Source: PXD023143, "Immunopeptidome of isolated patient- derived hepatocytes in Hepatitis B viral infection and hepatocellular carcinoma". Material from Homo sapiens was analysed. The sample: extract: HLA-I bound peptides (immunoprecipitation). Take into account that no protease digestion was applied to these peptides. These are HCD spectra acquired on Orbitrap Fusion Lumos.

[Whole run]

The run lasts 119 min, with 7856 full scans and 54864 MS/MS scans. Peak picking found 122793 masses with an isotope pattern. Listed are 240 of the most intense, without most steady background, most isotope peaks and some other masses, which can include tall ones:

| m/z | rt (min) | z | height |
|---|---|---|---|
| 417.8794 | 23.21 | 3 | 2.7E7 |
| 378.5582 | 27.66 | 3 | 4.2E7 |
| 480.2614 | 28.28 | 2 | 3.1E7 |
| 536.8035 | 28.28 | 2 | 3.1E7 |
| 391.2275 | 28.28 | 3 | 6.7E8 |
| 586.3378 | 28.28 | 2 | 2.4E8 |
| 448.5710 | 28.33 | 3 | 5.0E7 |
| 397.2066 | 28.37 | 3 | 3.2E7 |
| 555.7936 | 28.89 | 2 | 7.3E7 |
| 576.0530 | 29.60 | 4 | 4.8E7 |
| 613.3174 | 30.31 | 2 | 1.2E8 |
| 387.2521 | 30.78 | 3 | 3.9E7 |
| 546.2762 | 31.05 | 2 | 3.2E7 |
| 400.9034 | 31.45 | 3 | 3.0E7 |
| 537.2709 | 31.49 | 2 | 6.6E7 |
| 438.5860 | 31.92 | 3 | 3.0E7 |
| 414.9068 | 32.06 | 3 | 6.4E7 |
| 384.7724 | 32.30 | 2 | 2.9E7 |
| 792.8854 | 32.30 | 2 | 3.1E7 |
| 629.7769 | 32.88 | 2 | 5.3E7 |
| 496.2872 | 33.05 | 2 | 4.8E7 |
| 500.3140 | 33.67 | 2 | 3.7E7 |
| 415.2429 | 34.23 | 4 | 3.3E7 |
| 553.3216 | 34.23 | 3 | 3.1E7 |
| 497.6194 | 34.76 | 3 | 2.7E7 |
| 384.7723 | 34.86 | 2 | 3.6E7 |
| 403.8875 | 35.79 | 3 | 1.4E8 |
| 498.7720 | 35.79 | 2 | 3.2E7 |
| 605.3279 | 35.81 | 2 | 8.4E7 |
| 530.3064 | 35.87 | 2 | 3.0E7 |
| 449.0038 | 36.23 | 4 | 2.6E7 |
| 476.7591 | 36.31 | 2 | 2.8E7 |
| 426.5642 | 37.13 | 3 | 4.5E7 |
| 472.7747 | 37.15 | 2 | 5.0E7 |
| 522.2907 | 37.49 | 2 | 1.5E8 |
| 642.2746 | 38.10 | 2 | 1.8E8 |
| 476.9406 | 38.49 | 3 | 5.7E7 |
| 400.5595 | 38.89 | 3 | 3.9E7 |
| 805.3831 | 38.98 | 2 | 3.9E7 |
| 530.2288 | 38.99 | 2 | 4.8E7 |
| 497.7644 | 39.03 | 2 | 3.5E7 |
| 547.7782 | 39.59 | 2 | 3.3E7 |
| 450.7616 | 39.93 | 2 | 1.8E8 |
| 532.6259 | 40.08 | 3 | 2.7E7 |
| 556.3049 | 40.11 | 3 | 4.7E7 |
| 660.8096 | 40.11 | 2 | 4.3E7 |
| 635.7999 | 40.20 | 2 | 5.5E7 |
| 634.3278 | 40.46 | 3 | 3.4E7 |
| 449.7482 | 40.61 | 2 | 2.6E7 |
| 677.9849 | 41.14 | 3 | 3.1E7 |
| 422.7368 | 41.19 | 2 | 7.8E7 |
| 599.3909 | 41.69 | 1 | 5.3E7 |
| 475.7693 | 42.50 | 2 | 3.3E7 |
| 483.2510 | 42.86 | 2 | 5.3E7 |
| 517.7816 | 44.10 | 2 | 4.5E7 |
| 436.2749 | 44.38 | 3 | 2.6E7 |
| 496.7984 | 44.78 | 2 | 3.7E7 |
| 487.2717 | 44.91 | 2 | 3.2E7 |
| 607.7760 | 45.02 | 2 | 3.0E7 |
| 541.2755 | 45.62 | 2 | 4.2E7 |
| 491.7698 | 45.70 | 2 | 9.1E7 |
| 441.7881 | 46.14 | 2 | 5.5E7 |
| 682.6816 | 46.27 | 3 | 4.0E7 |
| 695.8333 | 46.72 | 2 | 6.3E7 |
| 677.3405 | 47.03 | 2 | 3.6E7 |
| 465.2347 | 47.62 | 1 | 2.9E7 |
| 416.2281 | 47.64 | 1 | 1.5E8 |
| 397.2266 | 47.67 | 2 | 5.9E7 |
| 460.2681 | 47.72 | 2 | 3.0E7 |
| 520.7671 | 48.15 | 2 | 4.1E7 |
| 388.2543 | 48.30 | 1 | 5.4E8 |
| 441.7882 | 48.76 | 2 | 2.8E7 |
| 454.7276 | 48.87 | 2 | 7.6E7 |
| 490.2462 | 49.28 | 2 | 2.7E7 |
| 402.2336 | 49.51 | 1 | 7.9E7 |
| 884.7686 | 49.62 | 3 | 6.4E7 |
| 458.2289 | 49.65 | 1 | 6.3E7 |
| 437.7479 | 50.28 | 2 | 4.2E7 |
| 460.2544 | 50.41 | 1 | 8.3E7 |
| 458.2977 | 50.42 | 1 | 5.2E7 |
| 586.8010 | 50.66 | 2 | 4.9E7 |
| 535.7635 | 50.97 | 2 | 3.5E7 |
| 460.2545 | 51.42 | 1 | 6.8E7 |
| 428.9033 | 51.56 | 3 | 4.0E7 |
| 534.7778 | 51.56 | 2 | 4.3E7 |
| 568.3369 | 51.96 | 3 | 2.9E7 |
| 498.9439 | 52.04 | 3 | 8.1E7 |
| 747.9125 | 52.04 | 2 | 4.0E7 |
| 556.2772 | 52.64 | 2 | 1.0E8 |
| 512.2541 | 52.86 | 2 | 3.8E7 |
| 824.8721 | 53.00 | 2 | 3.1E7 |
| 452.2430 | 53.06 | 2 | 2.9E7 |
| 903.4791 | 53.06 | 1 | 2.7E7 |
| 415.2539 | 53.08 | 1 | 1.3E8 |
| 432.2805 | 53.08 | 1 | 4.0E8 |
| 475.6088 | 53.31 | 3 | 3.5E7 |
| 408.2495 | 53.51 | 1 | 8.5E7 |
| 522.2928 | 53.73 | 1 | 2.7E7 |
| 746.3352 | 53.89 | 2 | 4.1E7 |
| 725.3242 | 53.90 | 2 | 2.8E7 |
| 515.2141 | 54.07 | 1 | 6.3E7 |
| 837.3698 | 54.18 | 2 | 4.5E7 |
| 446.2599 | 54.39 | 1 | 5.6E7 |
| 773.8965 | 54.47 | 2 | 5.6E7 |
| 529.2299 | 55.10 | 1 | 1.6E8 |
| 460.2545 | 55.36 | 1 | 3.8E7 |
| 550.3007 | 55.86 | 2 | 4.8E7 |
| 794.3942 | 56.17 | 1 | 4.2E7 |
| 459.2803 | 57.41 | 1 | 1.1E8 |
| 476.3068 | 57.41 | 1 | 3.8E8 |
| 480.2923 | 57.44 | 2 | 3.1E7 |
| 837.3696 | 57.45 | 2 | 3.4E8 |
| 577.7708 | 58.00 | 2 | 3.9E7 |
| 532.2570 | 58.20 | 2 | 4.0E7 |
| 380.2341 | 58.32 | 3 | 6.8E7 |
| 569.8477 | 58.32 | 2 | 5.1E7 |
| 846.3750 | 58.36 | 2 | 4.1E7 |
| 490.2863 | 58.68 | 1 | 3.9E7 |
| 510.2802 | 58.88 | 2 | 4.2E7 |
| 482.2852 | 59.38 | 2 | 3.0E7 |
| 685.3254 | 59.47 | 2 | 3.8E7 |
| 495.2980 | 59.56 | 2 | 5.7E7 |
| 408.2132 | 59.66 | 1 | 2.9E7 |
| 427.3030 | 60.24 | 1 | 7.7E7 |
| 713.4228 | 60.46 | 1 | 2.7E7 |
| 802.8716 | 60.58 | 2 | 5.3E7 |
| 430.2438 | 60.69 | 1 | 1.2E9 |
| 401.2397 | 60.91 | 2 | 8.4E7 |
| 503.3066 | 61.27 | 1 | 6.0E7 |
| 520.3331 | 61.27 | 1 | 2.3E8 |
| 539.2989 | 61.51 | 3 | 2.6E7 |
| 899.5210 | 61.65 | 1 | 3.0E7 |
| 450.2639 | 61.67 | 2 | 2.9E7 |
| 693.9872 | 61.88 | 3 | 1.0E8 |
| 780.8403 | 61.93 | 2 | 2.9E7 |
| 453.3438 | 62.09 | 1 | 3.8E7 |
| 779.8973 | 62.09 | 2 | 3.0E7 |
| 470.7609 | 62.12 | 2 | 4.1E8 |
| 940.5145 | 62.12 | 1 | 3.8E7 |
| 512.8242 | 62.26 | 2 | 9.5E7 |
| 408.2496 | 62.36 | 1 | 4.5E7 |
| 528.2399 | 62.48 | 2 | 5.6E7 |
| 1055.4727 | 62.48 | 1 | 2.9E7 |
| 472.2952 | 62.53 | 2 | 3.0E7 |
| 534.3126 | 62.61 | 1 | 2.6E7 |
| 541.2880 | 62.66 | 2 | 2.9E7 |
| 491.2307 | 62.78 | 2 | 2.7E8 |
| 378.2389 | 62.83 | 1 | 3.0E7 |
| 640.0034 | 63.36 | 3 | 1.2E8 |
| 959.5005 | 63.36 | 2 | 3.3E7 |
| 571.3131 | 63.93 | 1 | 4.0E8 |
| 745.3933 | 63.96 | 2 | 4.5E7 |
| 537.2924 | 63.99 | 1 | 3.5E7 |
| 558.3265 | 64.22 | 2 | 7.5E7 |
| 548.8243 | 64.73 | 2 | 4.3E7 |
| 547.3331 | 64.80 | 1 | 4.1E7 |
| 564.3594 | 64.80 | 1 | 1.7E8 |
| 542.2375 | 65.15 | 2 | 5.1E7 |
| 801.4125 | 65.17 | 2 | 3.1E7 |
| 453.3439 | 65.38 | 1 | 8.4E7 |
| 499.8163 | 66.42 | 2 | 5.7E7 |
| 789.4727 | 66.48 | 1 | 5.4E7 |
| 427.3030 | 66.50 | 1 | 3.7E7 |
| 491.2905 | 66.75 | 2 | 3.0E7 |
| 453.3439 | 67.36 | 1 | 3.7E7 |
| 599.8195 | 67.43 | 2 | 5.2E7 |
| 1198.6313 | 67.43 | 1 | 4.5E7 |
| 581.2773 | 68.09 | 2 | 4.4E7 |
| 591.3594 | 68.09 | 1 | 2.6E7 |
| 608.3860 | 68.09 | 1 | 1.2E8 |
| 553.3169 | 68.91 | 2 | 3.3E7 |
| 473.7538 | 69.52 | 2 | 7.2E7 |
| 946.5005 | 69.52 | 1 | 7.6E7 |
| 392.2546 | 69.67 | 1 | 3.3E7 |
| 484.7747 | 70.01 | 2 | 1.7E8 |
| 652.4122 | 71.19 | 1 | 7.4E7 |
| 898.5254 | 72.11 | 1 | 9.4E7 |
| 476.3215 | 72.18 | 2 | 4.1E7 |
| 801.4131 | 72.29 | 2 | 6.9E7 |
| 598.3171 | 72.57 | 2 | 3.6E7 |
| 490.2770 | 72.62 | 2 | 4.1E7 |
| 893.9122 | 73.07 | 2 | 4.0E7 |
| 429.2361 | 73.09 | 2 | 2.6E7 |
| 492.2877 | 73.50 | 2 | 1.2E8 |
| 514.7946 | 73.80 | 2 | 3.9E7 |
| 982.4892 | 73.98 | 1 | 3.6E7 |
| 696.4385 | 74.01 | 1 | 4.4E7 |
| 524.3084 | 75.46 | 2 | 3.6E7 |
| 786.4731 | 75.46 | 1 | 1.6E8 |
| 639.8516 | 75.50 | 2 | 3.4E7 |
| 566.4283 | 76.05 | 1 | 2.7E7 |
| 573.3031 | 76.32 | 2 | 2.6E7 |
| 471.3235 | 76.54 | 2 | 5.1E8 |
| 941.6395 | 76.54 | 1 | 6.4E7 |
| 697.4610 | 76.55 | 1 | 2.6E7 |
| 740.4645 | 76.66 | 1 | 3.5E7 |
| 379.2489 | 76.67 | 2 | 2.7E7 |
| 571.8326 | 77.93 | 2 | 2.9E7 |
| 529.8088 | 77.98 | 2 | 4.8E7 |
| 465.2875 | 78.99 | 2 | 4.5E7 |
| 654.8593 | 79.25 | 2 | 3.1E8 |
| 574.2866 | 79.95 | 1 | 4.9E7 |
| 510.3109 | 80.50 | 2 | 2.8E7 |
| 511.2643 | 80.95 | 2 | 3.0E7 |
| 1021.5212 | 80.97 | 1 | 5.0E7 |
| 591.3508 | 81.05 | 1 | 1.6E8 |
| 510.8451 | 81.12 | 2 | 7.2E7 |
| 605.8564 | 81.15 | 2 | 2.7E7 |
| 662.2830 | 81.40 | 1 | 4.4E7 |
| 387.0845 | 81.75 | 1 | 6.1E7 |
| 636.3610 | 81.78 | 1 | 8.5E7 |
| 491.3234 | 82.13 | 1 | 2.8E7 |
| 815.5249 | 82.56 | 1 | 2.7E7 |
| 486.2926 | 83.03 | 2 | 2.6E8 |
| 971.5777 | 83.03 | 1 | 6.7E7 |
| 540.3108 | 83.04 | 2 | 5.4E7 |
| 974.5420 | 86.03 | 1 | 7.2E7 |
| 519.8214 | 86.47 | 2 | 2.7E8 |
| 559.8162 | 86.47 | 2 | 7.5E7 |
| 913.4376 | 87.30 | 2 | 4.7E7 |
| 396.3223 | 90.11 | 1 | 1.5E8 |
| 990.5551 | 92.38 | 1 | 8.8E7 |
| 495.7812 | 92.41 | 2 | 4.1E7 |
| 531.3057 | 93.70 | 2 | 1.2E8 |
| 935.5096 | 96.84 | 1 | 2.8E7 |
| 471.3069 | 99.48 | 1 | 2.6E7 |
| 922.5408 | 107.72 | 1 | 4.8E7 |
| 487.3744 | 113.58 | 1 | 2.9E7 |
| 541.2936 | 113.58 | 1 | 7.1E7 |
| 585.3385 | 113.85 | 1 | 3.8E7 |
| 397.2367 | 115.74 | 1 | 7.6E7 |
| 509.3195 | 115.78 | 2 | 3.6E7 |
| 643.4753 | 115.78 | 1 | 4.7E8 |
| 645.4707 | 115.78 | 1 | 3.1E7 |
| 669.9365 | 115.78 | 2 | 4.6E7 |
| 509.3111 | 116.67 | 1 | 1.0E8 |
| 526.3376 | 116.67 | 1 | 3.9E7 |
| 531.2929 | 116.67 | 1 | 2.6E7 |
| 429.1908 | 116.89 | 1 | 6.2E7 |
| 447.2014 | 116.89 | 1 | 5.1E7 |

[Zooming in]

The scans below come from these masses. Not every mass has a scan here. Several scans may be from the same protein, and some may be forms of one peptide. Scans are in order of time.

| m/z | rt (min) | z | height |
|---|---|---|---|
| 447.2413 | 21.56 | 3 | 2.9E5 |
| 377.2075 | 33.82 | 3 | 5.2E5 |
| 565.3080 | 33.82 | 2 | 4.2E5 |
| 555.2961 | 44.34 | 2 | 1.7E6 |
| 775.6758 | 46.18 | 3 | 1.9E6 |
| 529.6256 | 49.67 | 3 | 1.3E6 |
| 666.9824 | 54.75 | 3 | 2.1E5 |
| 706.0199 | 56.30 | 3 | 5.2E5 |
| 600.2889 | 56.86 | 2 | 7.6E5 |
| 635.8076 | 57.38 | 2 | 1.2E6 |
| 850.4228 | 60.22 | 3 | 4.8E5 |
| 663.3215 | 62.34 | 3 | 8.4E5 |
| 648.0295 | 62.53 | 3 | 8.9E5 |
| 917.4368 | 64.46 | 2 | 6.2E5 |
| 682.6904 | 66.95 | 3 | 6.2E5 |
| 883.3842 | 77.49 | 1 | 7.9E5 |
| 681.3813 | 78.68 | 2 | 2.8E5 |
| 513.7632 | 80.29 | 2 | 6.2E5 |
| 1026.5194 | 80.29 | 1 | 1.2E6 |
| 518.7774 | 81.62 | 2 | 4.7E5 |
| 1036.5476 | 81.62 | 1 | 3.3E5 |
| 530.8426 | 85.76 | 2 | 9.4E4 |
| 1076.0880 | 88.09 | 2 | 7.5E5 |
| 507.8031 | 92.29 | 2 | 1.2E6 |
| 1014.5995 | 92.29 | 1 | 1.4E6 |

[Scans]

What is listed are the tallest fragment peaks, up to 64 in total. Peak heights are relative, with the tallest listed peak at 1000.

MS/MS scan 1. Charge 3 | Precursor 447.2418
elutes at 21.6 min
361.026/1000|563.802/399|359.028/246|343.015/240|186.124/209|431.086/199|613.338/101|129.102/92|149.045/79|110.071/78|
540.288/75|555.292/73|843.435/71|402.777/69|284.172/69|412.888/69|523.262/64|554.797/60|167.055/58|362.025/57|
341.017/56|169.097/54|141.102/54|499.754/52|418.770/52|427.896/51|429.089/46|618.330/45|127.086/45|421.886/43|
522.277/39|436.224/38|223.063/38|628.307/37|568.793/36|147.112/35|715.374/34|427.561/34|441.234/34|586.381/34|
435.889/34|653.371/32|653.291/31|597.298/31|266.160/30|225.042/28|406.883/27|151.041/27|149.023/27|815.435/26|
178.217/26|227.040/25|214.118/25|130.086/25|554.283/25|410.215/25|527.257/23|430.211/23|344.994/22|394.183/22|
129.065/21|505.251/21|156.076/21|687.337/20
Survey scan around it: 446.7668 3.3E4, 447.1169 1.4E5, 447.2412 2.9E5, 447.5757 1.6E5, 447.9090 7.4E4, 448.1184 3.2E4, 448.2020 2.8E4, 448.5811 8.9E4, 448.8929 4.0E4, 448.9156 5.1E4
Possible peptides:
- NVSRETLQQHK (prob. 99%)
From: Endoplasmin (HSP90B1, P14625)
Fragment annotation: 110.071 (imm. H); 129.102 (y1-H2O); 130.086 (y1-NH3); 147.112 (y1); 186.124 (a2); 214.118 (b2); 266.160 (y2-H2O); 284.172 (y2); 394.183 (internal QQH); 441.234 (prec-H2O+++); 522.277 (y4-H2O); 523.262 (y4-NH3); 540.288 (y4); 554.797 (y9-H2O++); 555.292 (y9-NH3++); 563.802 (y9++); 597.298 (b10++); 613.338 (y10++); 653.371 (y5); 687.337 (b6)

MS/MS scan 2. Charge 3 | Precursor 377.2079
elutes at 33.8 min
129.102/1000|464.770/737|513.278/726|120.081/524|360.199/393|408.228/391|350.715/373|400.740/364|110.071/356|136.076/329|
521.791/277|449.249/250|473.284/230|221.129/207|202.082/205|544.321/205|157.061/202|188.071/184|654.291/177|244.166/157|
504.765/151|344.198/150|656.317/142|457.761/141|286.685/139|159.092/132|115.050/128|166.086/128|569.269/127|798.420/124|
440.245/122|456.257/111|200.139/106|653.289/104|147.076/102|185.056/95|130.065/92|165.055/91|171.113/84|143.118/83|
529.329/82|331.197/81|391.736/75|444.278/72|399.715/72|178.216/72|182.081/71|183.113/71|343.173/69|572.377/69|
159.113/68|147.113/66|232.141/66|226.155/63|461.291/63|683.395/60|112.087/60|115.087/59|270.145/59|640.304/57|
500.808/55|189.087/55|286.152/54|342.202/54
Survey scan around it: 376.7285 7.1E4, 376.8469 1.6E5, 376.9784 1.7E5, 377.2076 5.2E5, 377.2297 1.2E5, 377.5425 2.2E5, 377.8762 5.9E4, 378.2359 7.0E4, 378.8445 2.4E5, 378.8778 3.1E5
Possible peptides:
- SNLDRALGRQ (prob. 99%)
From: Isocitrate dehydrogenase [NADP], mitochondrial (IDH2, P48735)
Fragment annotation: 112.087 (imm. R-NH3); 147.076 (y1); 185.056 (b2-NH3); 202.082 (b2); 286.152 (y2-NH3); 342.202 (y6-NH3++); 343.173 (y3-NH3); 350.715 (y6++); 360.199 (y3); 399.715 (y7-NH3++); 408.228 (y7++); 456.257 (y4-NH3); 464.770 (y8++); 473.284 (y4); 513.278 (y9-NH3++); 521.791 (y9++); 544.321 (y5); 569.269 (b5-NH3); 640.304 (b6-NH3); 683.395 (y6-NH3); 798.420 (y7-NH3)

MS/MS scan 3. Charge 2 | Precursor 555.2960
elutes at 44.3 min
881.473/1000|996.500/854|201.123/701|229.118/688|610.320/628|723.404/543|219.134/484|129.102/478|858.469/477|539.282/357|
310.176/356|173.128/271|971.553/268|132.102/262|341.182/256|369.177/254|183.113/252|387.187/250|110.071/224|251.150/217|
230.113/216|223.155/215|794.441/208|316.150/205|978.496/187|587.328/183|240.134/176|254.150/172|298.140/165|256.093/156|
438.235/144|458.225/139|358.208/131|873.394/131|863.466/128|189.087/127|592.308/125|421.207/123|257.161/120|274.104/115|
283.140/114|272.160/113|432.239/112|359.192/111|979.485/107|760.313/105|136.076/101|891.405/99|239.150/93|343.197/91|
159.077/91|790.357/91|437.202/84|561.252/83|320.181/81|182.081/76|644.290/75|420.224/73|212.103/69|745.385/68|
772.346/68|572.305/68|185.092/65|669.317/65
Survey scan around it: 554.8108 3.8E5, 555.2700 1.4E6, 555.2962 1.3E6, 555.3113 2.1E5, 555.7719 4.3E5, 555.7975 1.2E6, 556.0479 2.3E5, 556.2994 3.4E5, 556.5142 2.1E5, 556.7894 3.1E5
Possible peptides:
- IDSALATQKY (prob. 99%)
From: Isocitrate dehydrogenase [NADP], mitochondrial (IDH2, P48735)
Fragment annotation: 136.076 (imm. Y); 159.077 (internal SA); 182.081 (y1); 201.123 (a2); 212.103 (internal TQ-H2O); 229.118 (b2); 230.113 (internal TQ); 254.150 (internal SAL-H2O); 256.093 (internal DSA-H2O); 257.161 (internal QK); 272.160 (internal SAL); 274.104 (internal DSA); 298.140 (b3-H2O); 310.176 (y2); 316.150 (b3); 343.197 (internal SALA); 358.208 (internal TQK); 359.192 (a4); 369.177 (b4-H2O); 387.187 (b4); 420.224 (y3-H2O); 421.207 (y3-NH3); 432.239 (y8-H2O++); 438.235 (y3); 539.282 (y4); 592.308 (y5-H2O); 610.320 (y5); 723.404 (y6); 794.441 (y7); 863.466 (y8-H2O); 881.473 (y8); 978.496 (y9-H2O); 996.500 (y9)

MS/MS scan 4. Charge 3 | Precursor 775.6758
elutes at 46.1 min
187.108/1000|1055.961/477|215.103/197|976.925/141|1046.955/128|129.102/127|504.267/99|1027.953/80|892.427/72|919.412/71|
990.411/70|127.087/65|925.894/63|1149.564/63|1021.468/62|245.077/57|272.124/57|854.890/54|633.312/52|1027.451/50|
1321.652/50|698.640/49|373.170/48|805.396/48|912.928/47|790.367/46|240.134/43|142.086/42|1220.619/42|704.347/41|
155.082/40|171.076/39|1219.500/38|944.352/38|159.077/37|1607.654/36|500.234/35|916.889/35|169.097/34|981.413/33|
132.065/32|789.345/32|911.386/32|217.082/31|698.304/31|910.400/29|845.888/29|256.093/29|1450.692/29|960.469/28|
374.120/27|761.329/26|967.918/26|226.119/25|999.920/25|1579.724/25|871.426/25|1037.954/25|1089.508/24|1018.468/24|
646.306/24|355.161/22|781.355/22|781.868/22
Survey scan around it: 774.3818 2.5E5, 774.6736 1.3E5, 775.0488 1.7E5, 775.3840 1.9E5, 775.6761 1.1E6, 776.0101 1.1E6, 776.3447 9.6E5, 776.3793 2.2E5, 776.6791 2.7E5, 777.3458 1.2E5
Possible peptides:
- DVGTDEEEETAKESTAEKDEL (prob. 99%)
From: Endoplasmin (HSP90B1, P14625)
Fragment annotation: 159.077 (internal GT); 187.108 (a2); 215.103 (b2); 217.082 (internal TD); 245.077 (internal DE); 272.124 (b3); 355.161 (b4-H2O); 373.170 (b4); 374.120 (internal DEE); 504.267 (y4); 633.312 (y5); 704.347 (y6); 790.367 (y14++); 805.396 (y7); 845.888 (y15-H2O++); 854.890 (y15++); 892.427 (y8); 910.400 (y16-H2O++); 911.386 (b17++); 919.412 (y16++); 967.918 (y17-H2O++); 976.925 (y17++); 1021.468 (y9); 1027.451 (y18++); 1027.953 (y18++ isotope); 1046.955 (y19-H2O++); 1055.961 (y19++); 1149.564 (y10); 1321.652 (y12); 1450.692 (y13); 1579.724 (y14)

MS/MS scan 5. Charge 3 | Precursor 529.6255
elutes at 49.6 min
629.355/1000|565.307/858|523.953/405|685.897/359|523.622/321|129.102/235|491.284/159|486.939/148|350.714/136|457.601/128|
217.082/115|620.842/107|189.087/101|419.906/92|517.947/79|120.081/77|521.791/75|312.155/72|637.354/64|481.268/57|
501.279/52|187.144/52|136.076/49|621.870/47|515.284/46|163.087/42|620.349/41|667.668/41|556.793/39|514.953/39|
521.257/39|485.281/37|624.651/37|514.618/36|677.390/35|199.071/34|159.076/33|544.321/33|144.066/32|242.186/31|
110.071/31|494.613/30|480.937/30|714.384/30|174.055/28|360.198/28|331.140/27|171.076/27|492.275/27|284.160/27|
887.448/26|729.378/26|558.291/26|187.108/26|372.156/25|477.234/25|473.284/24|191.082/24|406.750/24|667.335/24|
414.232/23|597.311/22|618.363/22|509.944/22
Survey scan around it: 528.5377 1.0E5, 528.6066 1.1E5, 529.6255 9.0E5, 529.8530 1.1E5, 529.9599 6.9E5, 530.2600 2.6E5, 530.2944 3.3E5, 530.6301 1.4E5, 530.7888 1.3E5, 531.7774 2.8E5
Compared with scan 2, the neutral mass is about 457.25 Da heavier. Recurring here: that scan's y3, y4, y5, y6++ and y9++.
Possible peptides:
- DTIKSNLDRALGRQ (prob. 99%)
From: Isocitrate dehydrogenase [NADP], mitochondrial (IDH2, P48735)
Fragment annotation: 189.087 (a2); 199.071 (b2-H2O); 217.082 (b2); 242.186 (internal IK); 312.155 (b3-H2O); 350.714 (y6++); 360.198 (y3); 419.906 (y11+++); 457.601 (y12+++); 473.284 (y4); 491.284 (y13+++); 521.791 (y9++); 523.622 (prec-H2O+++); 523.953 (prec-NH3+++); 544.321 (y5); 556.793 (y10-NH3++); 565.307 (y10++); 620.349 (y11-H2O++); 620.842 (y11-NH3++); 629.355 (y11++); 677.390 (y12-NH3++); 685.897 (y12++); 887.448 (b8)

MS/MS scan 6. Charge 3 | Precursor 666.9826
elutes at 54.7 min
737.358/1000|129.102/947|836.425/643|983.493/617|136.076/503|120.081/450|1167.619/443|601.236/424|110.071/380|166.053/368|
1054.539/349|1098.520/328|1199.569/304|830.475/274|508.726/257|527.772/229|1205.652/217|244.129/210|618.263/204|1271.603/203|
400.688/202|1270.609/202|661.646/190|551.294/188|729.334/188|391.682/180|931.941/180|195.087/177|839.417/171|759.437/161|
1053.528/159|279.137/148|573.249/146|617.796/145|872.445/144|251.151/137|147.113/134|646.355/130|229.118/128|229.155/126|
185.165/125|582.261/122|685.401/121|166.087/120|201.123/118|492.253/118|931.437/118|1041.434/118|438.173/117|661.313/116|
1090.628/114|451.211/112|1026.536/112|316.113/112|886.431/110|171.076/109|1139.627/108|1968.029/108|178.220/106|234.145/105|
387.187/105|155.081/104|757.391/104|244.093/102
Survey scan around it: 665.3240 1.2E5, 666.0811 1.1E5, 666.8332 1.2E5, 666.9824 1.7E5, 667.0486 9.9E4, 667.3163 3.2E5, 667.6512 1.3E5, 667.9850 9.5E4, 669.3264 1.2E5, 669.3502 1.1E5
Possible peptides:
- HGDQYKATDFVADRAGTF (prob. 99%)
From: Isocitrate dehydrogenase [NADP], mitochondrial (IDH2, P48735)
Fragment annotation: 110.071 (imm. H); 120.081 (imm. F); 136.076 (imm. Y); 166.087 (y1); 195.087 (b2); 244.093 (internal DQ); 391.682 (b7-H2O++); 400.688 (b7++); 438.173 (b4); 451.211 (b8++); 492.253 (y9++); 508.726 (b9++); 551.294 (y5); 573.249 (b10-H2O++); 582.261 (b10++); 601.236 (b5); 661.313 (prec-NH3+++); 661.646 (prec-NH3+++ isotope); 729.334 (b6); 737.358 (y7); 836.425 (y8); 931.437 (y17++); 931.941 (y17++ isotope); 983.493 (y9); 1098.520 (y10); 1199.569 (y11); 1270.609 (y12); 1271.603 (y12 isotope)

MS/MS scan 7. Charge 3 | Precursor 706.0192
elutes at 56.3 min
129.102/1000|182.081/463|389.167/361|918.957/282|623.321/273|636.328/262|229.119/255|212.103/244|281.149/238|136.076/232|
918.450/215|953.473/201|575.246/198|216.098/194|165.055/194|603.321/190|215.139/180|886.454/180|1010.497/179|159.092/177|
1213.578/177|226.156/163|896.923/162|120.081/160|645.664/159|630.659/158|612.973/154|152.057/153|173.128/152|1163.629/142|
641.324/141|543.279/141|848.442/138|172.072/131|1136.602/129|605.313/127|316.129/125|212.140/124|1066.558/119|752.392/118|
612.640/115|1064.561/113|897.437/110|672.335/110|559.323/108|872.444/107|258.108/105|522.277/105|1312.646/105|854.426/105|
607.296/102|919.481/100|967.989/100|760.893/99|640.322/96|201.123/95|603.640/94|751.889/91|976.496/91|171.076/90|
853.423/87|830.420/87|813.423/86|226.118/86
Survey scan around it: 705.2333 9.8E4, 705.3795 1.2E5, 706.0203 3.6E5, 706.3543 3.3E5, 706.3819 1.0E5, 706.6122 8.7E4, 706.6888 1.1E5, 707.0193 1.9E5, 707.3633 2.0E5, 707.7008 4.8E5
Possible peptides:
- KM[Oxidation]VFTPKDGSGVKEWEVY (prob. 90%)
From: Isocitrate dehydrogenase [NADP], mitochondrial (IDH2, P48735)
Fragment annotation: 120.081 (imm. F); 136.076 (imm. Y); 159.092 (imm. W); 182.081 (y1); 212.140 (b2-CH4SO); 281.149 (y2); 522.277 (b4); 559.323 (b5-CH4SO); 605.313 (b5-H2O); 623.321 (b5); 751.889 (b14-H2O++); 752.392 (b14-H2O++ isotope); 760.893 (b14++); 918.450 (b16++); 918.957 (b16++ isotope); 967.989 (b17++)

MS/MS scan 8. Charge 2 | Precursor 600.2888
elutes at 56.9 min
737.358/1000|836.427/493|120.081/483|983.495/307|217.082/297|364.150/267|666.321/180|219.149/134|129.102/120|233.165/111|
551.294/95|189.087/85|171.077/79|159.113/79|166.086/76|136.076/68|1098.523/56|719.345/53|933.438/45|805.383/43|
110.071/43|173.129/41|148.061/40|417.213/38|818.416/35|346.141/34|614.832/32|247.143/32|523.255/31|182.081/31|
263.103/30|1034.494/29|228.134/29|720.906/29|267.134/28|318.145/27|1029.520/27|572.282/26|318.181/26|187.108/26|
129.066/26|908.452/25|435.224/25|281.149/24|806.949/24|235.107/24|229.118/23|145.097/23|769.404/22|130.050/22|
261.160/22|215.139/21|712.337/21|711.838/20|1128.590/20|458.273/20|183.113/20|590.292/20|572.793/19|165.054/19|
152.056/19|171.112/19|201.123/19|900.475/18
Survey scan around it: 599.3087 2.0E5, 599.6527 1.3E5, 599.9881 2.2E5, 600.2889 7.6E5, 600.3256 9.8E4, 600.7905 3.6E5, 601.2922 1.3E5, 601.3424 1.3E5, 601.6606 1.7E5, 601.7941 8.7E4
Relative to scan 6, this peptide measures about 799.36 Da lighter. Recurring here: that scan's y1, y5, y7, y8, y9 and y10.
Possible peptides:
- TDFVADRAGTF (prob. 99%)
From: Isocitrate dehydrogenase [NADP], mitochondrial (IDH2, P48735)
Fragment annotation: 120.081 (imm. F); 129.066 (internal AG); 166.086 (y1); 171.112 (internal VA); 189.087 (a2); 217.082 (b2); 219.149 (internal FV-CO); 235.107 (internal DF-CO); 247.143 (internal FV); 263.103 (internal DF); 267.134 (y2); 318.181 (internal FVA); 346.141 (b3-H2O); 364.150 (b3); 551.294 (y5); 666.321 (y6); 719.345 (y7-H2O); 737.358 (y7); 805.383 (b7); 818.416 (y8-H2O); 836.427 (y8); 933.438 (b9); 983.495 (y9); 1034.494 (b10); 1098.523 (y10)

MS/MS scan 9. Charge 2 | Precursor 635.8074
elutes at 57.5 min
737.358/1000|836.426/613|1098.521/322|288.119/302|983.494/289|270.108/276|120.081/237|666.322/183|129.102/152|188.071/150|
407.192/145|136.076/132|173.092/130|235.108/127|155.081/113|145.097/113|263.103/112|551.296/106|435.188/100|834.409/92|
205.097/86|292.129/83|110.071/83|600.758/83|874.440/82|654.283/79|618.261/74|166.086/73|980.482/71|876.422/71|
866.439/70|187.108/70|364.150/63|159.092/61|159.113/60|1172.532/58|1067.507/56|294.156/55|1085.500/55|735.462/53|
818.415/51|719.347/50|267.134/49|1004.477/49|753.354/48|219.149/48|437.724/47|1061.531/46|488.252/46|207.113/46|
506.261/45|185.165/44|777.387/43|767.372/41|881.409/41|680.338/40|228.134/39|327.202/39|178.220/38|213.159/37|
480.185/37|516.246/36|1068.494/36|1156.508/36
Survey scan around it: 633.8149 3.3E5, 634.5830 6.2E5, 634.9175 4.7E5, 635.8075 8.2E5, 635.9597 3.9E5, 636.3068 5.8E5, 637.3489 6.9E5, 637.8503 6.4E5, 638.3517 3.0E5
Relative to scan 8, this peptide measures about 71.04 Da heavier. Shared peaks include scan 8's y1, y2, y5, y6, y7, y8, y9 and y10. Shifted by that mass: scan 8's b2 to 288.119 (b3 here), b3 to 435.188 (b4 here), b7 to 876.422 (b8 here), b9 to 1004.477 (b10 here).
Possible peptides:
- ATDFVADRAGTF (prob. 99%)
From: Isocitrate dehydrogenase [NADP], mitochondrial (IDH2, P48735)
Fragment annotation: 120.081 (imm. F); 145.097 (a2); 155.081 (b2-H2O); 166.086 (y1); 173.092 (b2); 235.108 (internal DF-CO); 263.103 (internal DF); 267.134 (y2); 270.108 (b3-H2O); 288.119 (b3); 364.150 (internal TDF); 407.192 (a4); 435.188 (b4); 516.246 (b5-H2O); 551.296 (y5); 666.322 (y6); 719.347 (y7-H2O); 737.358 (y7); 818.415 (y8-H2O); 836.426 (y8); 876.422 (b8); 983.494 (y9); 1004.477 (b10); 1098.521 (y10)

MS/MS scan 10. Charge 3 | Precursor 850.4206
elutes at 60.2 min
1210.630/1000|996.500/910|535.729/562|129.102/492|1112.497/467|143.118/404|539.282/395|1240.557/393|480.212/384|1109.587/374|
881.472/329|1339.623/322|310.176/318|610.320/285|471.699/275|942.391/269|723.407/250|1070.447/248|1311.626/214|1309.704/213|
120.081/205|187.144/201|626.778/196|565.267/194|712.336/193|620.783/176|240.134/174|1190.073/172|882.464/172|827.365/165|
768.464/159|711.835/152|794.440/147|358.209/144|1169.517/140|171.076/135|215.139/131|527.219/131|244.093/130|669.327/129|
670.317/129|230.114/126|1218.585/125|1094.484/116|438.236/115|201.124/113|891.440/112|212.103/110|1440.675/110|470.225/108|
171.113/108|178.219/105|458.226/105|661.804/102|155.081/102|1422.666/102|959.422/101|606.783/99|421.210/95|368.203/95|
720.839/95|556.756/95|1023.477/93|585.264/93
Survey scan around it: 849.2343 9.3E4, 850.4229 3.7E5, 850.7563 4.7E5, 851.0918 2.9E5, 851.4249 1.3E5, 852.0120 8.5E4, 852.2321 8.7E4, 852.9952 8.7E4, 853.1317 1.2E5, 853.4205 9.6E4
Against scan 3, this peptide measures about 1439.66 Da heavier. Recurring here: scan 3's y2, y3, y4, y5, y6, y7, y8 and y9.
Possible peptides:
- GLPNRDQTDDQVTIDSALATQKY (prob. 99%)
From: Isocitrate dehydrogenase [NADP], mitochondrial (IDH2, P48735)
Fragment annotation: 143.118 (a2); 171.113 (b2); 187.144 (internal TI-CO); 201.124 (internal VT); 212.103 (internal PN); 215.139 (internal TI); 230.114 (internal QT); 244.093 (internal DQ); 310.176 (y2); 358.209 (internal TQK); 368.203 (internal PNR); 421.210 (y3-NH3); 438.236 (y3); 539.282 (y4); 556.756 (b10++); 610.320 (y5); 620.783 (b11++); 661.804 (b12-NH3++); 670.317 (b12++); 711.835 (b13-H2O++); 712.336 (internal PNRDQT); 720.839 (b13++); 723.407 (y6); 794.440 (y7); 881.472 (y8); 996.500 (y9); 1094.484 (b10-H2O); 1109.587 (y10); 1112.497 (b10); 1190.073 (y21++); 1210.630 (y11); 1240.557 (b11); 1309.704 (y12); 1311.626 (a12); 1339.623 (b12); 1422.666 (b13-H2O); 1440.675 (b13)

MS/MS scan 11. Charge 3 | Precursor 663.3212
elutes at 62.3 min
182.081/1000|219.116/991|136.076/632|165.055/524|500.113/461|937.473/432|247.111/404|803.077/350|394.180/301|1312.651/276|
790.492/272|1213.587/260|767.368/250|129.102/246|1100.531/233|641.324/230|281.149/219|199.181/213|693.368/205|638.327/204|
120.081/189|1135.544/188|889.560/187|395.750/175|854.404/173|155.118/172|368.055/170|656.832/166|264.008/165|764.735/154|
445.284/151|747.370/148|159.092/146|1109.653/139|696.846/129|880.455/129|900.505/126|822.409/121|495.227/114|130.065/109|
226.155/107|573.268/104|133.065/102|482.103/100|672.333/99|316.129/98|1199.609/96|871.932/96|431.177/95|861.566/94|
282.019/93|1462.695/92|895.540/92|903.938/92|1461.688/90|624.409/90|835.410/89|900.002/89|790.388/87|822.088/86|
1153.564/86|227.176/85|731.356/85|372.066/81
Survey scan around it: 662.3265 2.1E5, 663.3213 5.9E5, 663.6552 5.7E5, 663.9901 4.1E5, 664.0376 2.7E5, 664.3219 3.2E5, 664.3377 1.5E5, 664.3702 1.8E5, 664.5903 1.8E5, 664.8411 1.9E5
Relative to scan 7, this peptide measures about 128.09 Da lighter. Recurring here: that scan's y1 and y2. Shifted by that mass, divided by the ion's charge: that scan's b4 to 394.180 (b3 here), b5 to 495.227 (b4 here), b14++ to 696.846 (b13++ here), b16++ to 854.404 (b15++ here), b17++ to 903.938 (b16++ here).
Possible peptides:
- M[Oxidation]VFTPKDGSGVKEWEVY (prob. 99%)
From: Isocitrate dehydrogenase [NADP], mitochondrial (IDH2, P48735)
Fragment annotation: 120.081 (imm. F); 136.076 (imm. Y); 159.092 (imm. W); 182.081 (y1); 219.116 (a2); 247.111 (b2); 281.149 (y2); 394.180 (b3); 495.227 (b4); 573.268 (internal KEWE); 696.846 (b13++); 747.370 (y13++); 835.410 (b7); 854.404 (b15++); 903.938 (b16++); 1135.544 (b11)

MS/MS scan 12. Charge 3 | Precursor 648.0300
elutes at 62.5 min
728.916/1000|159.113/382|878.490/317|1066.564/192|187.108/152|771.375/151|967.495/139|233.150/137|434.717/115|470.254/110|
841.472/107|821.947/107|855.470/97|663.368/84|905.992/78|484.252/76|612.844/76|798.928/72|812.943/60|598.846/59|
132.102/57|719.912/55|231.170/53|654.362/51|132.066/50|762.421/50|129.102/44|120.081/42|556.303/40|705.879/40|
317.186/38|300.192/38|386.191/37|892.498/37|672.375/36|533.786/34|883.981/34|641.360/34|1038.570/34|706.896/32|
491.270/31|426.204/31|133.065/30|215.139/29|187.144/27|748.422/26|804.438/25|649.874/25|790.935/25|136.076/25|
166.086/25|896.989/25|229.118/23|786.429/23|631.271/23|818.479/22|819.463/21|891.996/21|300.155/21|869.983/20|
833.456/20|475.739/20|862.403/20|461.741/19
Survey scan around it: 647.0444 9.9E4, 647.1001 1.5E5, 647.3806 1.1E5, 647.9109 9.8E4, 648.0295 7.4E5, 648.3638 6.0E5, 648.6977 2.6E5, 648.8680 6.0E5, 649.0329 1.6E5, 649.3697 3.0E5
Possible peptides:
- SVIADPRGNTLGRGTTITL (prob. 90%)
From: Endoplasmin (HSP90B1, P14625)
Fragment annotation: 132.102 (y1); 159.113 (a2); 187.108 (b2); 215.139 (y2-H2O); 233.150 (y2); 300.155 (internal IAD); 300.192 (b3); 719.912 (y14-H2O++); 728.916 (y14++); 786.429 (y15++); 798.928 (b16++); 812.943 (y16-H2O++); 818.479 (y8); 821.947 (y16++); 855.470 (b17++); 869.983 (y17-NH3++); 878.490 (y17++); 896.989 (b18-H2O++); 905.992 (b18++)

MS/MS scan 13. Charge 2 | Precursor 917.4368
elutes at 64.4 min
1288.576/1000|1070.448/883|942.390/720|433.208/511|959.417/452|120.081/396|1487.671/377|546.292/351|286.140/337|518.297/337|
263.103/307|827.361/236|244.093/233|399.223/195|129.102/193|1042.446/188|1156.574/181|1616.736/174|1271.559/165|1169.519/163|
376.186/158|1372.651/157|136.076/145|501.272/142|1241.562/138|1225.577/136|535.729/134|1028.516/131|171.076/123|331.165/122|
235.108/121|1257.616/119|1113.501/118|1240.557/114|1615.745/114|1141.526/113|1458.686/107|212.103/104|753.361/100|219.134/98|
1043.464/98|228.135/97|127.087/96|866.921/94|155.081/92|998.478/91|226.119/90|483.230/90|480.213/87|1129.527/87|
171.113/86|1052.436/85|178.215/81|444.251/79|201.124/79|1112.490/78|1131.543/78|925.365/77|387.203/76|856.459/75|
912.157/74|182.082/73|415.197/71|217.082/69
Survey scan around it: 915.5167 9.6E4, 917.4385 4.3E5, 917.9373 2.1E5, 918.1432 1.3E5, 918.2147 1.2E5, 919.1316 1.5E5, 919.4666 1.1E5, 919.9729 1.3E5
Possible peptides:
- FDLGLPNRDQTDDQVT (prob. 99%)
From: Isocitrate dehydrogenase [NADP], mitochondrial (IDH2, P48735)
Fragment annotation: 120.081 (imm. F); 201.124 (y2-H2O); 219.134 (y2); 235.108 (a2); 263.103 (b2); 286.140 (internal DLG); 376.186 (b3); 399.223 (internal DLGL); 415.197 (b4-H2O); 433.208 (b4); 483.230 (internal PNRD); 518.297 (a5); 546.292 (b5); 1028.516 (b9); 1156.574 (b10); 1257.616 (b11); 1271.559 (y11-NH3); 1288.576 (y11); 1372.651 (b12); 1458.686 (y13); 1487.671 (b13); 1615.745 (b14); 1616.736 (b14 isotope)

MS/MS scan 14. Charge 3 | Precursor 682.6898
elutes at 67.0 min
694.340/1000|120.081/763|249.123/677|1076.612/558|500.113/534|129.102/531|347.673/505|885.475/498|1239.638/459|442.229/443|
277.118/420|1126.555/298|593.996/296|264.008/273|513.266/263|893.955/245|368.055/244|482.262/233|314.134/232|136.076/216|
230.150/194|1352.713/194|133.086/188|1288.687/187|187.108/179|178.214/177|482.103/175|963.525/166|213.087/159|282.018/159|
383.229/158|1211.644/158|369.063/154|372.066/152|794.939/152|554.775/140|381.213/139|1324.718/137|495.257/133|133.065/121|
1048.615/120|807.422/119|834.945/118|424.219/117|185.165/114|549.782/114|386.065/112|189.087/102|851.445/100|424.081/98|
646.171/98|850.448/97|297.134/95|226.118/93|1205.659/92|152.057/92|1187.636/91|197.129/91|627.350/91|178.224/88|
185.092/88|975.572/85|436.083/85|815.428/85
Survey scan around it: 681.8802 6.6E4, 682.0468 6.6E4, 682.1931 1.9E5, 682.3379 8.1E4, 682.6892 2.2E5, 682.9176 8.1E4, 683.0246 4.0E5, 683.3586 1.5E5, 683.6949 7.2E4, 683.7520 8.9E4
Possible peptides:
- FETATLRSGYLLPDTKAY (prob. 90%)
From: Endoplasmin (HSP90B1, P14625)
Fragment annotation: 120.081 (imm. F); 136.076 (imm. Y); 185.092 (internal PD-CO); 213.087 (internal PD); 230.150 (internal TK); 249.123 (a2); 277.118 (b2); 314.134 (internal PDT); 347.673 (y6++); 381.213 (y3); 442.229 (internal PDTK); 482.262 (y4); 513.266 (internal PDTKA); 554.775 (b10-H2O++); 694.340 (y6); 807.422 (y7); 834.945 (y15++); 885.475 (y16++); 1126.555 (b10); 1211.644 (a11); 1239.638 (b11); 1324.718 (a12); 1352.713 (b12)

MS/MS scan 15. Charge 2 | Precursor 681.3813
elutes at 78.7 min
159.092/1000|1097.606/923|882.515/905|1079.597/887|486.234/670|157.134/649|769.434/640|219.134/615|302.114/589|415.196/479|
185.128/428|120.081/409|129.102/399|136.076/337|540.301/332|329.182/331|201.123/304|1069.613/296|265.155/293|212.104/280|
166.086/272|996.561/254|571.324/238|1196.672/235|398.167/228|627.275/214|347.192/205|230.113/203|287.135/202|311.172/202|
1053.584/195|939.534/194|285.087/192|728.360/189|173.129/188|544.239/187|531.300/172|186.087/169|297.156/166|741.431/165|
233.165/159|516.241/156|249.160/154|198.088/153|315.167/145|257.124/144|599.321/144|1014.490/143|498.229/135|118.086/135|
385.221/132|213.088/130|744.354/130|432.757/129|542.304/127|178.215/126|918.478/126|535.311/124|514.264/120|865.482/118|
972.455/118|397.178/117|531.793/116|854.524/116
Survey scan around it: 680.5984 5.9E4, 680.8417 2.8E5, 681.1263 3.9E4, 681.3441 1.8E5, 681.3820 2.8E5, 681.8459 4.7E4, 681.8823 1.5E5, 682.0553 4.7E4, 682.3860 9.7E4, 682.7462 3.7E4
Possible peptides:
- NGTIRNILGGTVF (prob. 99%)
From: Isocitrate dehydrogenase [NADP], mitochondrial (IDH2, P48735) (or a close relative)
Fragment annotation: 120.081 (imm. F); 166.086 (y1); 265.155 (y2); 315.167 (internal GGTV); 329.182 (internal LGGT); 385.221 (b7++); 432.757 (b8-H2O++); 540.301 (b11-H2O++); 542.304 (b5); 769.434 (b7); 854.524 (a8); 865.482 (b8-NH3); 882.515 (b8); 939.534 (b9); 996.561 (b10); 1069.613 (a11); 1079.597 (b11-H2O); 1097.606 (b11); 1196.672 (b12)
Likely interfering peptide: ALWDIETGQQTV (2+, m/z 680.84): 118.086 (y1); 185.128 (b2); 219.134 (y2); 347.192 (y3); 486.234 (b4); 599.321 (b5); 728.360 (b6); 1014.490 (b9)

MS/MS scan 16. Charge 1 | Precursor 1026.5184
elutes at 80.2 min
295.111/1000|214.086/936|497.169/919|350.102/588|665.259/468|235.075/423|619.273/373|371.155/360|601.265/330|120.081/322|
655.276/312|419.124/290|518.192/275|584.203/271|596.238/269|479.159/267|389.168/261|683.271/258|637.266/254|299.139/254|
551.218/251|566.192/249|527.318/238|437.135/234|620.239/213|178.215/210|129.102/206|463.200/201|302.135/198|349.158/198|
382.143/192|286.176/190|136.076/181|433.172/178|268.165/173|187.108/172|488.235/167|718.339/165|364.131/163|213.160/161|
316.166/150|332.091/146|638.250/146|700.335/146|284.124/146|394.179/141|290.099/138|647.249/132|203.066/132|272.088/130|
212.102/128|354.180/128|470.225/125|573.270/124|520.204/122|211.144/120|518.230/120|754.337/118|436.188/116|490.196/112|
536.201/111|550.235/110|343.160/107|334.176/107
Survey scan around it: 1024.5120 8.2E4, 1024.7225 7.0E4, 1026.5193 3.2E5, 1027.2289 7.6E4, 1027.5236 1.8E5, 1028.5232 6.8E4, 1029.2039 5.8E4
Possible peptides:
- FM[Oxidation]SDSVVLL (prob. 99%)
From: Integrin alpha-9 (ITGA9, Q13797)
Fragment annotation: 120.081 (imm. F); 268.165 (internal SVV-H2O); 272.088 (internal SDS-H2O); 284.124 (internal DSV-H2O); 286.176 (internal SVV); 290.099 (internal SDS); 295.111 (b2); 302.135 (internal DSV); 332.091 (internal M[Oxidation]SD-H2O); 350.102 (internal M[Oxidation]SD); 382.143 (b3); 389.168 (internal SDSV); 433.172 (b4-CH4SO); 437.135 (internal M[Oxidation]SDS); 479.159 (b4-H2O); 497.169 (b4); 520.204 (b5-CH4SO); 566.192 (b5-H2O); 584.203 (b5); 619.273 (b6-CH4SO); 655.276 (a6); 665.259 (b6-H2O); 683.271 (b6); 718.339 (b7-CH4SO)

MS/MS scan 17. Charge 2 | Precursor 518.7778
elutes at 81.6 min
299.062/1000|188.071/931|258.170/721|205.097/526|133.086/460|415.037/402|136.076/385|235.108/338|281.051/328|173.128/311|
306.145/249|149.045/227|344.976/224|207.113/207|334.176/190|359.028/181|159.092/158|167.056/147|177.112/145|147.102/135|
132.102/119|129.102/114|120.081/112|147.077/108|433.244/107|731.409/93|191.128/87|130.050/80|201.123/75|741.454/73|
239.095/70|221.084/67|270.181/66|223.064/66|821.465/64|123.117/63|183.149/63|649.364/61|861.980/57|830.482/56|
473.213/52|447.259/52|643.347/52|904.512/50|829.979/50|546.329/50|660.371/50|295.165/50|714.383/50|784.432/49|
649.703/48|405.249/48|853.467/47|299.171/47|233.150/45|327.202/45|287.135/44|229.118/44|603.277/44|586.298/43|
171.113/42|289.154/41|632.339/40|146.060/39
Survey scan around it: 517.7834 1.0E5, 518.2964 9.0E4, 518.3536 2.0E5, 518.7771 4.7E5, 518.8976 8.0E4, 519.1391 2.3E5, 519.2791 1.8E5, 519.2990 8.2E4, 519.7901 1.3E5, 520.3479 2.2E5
Possible peptides:
- YAVVLNATW (prob. 99%)
From: Stearoyl-CoA desaturase (SCD, O00767)
Fragment annotation: 136.076 (imm. Y); 159.092 (imm. W); 205.097 (y1); 207.113 (a2); 235.108 (b2); 270.181 (internal AVV); 287.135 (internal NAT); 299.171 (internal LNA); 306.145 (y2); 327.202 (internal VLN); 334.176 (b3); 405.249 (a4); 433.244 (b4); 473.213 (y4-H2O); 546.329 (b5); 586.298 (y5-H2O); 643.347 (b6-NH3); 660.371 (b6); 714.383 (b7-NH3); 731.409 (b7); 784.432 (y7-H2O)

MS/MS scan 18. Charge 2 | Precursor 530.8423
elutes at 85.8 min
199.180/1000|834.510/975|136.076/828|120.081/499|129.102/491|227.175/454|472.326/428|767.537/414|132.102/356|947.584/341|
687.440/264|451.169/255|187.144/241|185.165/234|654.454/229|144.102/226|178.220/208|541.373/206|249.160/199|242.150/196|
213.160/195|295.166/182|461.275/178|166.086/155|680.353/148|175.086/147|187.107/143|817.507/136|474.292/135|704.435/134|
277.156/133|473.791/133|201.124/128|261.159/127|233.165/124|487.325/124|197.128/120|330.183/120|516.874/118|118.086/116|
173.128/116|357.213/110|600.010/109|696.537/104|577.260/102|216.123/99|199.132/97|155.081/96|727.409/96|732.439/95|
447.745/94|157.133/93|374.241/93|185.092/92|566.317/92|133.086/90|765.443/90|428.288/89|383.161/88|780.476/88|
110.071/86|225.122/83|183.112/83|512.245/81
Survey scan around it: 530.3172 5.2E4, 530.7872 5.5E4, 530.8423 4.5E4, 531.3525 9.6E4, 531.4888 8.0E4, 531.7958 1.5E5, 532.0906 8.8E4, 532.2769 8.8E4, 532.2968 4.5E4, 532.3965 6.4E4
Possible peptides:
- ILFSLLQKV (prob. 99%)
From: TBC1 domain family member 10A (TBC1D10A, Q9BXI6)
Fragment annotation: 118.086 (y1); 120.081 (imm. F); 199.180 (a2); 227.175 (b2); 357.213 (y3-NH3); 374.241 (b3); 461.275 (b4); 474.292 (y8++); 487.325 (y4); 687.440 (b6); 834.510 (y7); 947.584 (y8)

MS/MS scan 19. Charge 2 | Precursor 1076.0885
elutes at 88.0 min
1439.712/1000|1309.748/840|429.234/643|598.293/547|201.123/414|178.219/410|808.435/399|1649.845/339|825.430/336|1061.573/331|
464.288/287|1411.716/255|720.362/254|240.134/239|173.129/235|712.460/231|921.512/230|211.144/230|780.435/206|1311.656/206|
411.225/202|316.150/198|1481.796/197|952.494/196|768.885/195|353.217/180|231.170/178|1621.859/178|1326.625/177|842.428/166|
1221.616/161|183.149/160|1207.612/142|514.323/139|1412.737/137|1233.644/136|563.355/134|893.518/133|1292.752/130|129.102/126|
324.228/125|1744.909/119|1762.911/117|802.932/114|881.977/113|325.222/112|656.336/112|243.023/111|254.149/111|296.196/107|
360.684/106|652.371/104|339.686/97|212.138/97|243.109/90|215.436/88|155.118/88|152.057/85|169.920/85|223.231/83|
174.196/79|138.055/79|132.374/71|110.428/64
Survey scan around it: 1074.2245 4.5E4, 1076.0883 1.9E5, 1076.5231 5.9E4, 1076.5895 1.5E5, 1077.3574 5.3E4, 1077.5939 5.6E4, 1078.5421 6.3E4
Possible peptides: unknown

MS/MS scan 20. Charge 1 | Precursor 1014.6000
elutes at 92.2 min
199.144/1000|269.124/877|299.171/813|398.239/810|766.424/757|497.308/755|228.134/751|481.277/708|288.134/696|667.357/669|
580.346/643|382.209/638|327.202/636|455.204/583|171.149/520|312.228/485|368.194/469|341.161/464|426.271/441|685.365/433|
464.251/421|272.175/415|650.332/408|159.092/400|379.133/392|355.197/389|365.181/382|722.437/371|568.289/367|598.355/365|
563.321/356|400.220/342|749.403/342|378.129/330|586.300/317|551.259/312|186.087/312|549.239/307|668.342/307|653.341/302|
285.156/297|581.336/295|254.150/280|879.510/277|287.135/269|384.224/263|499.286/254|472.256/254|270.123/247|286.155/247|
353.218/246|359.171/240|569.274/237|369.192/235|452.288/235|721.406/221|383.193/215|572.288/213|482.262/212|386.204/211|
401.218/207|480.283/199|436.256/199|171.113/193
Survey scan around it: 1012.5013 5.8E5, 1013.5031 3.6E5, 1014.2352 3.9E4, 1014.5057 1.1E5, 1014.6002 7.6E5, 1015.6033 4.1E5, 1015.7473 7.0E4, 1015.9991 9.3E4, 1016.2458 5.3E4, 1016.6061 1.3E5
Possible peptides:
- VVLNATWLV (prob. 98%)
From: Stearoyl-CoA desaturase (SCD, O00767)
Fragment annotation: 159.092 (imm. W); 171.149 (a2); 199.144 (b2); 269.124 (internal NAT-H2O); 287.135 (internal NAT); 299.171 (internal LNA); 312.228 (b3); 327.202 (internal VLN); 341.161 (internal ATW-H2O); 359.171 (internal ATW); 398.239 (internal VLNA); 400.220 (internal LNAT); 401.218 (internal TWL); 426.271 (b4); 472.256 (internal ATWL); 480.283 (b5-NH3); 497.308 (b5); 580.346 (b6-H2O); 598.355 (b6); 685.365 (y6-H2O); 766.424 (b7-H2O); 879.510 (b8-H2O)

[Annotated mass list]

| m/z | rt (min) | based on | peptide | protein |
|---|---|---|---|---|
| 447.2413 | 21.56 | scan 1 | NVSRETLQQHK | HSP90B1 |
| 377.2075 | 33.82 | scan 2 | SNLDRALGRQ | IDH2 |
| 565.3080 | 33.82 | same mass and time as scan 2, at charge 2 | SNLDRALGRQ | IDH2 |
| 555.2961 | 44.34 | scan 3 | IDSALATQKY | IDH2 |
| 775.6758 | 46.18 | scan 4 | DVGTDEEEETAKESTAEKDEL | HSP90B1 |
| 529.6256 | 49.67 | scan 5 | DTIKSNLDRALGRQ | IDH2 |
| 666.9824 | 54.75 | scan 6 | HGDQYKATDFVADRAGTF | IDH2 |
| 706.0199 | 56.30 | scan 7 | KM[Oxidation]VFTPKDGSGVKEWEVY | IDH2 |
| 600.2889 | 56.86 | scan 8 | TDFVADRAGTF | IDH2 |
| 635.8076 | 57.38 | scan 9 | ATDFVADRAGTF | IDH2 |
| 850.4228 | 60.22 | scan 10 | GLPNRDQTDDQVTIDSALATQKY | IDH2 |
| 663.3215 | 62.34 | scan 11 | M[Oxidation]VFTPKDGSGVKEWEVY | IDH2 |
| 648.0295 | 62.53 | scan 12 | SVIADPRGNTLGRGTTITL | HSP90B1 |
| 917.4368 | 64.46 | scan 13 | FDLGLPNRDQTDDQVT | IDH2 |
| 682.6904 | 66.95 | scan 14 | FETATLRSGYLLPDTKAY | HSP90B1 |
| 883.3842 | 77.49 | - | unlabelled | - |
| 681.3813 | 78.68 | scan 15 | NGTIRNILGGTVF | IDH2 (or a close relative) |
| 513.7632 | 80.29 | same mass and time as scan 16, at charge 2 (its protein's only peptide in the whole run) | FM[Oxidation]SDSVVLL | ITGA9 (rests on one peptide) |
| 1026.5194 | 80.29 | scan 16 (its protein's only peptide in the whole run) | FM[Oxidation]SDSVVLL | ITGA9 (rests on one peptide) |
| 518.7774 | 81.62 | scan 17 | YAVVLNATW | SCD |
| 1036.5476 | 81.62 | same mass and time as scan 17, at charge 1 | YAVVLNATW | SCD |
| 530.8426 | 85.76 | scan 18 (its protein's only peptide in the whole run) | ILFSLLQKV | TBC1D10A (rests on one peptide) |
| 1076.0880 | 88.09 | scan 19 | unlabelled | - |
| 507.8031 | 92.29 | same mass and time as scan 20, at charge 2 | VVLNATWLV | SCD |
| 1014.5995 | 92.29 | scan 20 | VVLNATWLV | SCD |

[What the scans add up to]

- Scans 1, 4, 12 and 14: 4 peptides of Endoplasmin (HSP90B1, P14625). These scans cover residues 231-249, 445-455, 718-735 and 783-803 of its 803 residues.
- Scans 2, 3, 5, 6, 7, 8, 9, 10, 11, 13 and 15: 11 peptides of Isocitrate dehydrogenase [NADP], mitochondrial (IDH2, P48735). These scans cover residues 82-107, 136-148, 175-210 and 439-452 of its 452 residues. 1 of the peptides could also come from a close relative.
- Scans 17 and 20: 2 peptides of Stearoyl-CoA desaturase (SCD, O00767). These scans cover residues 254-264 of its 359 residues.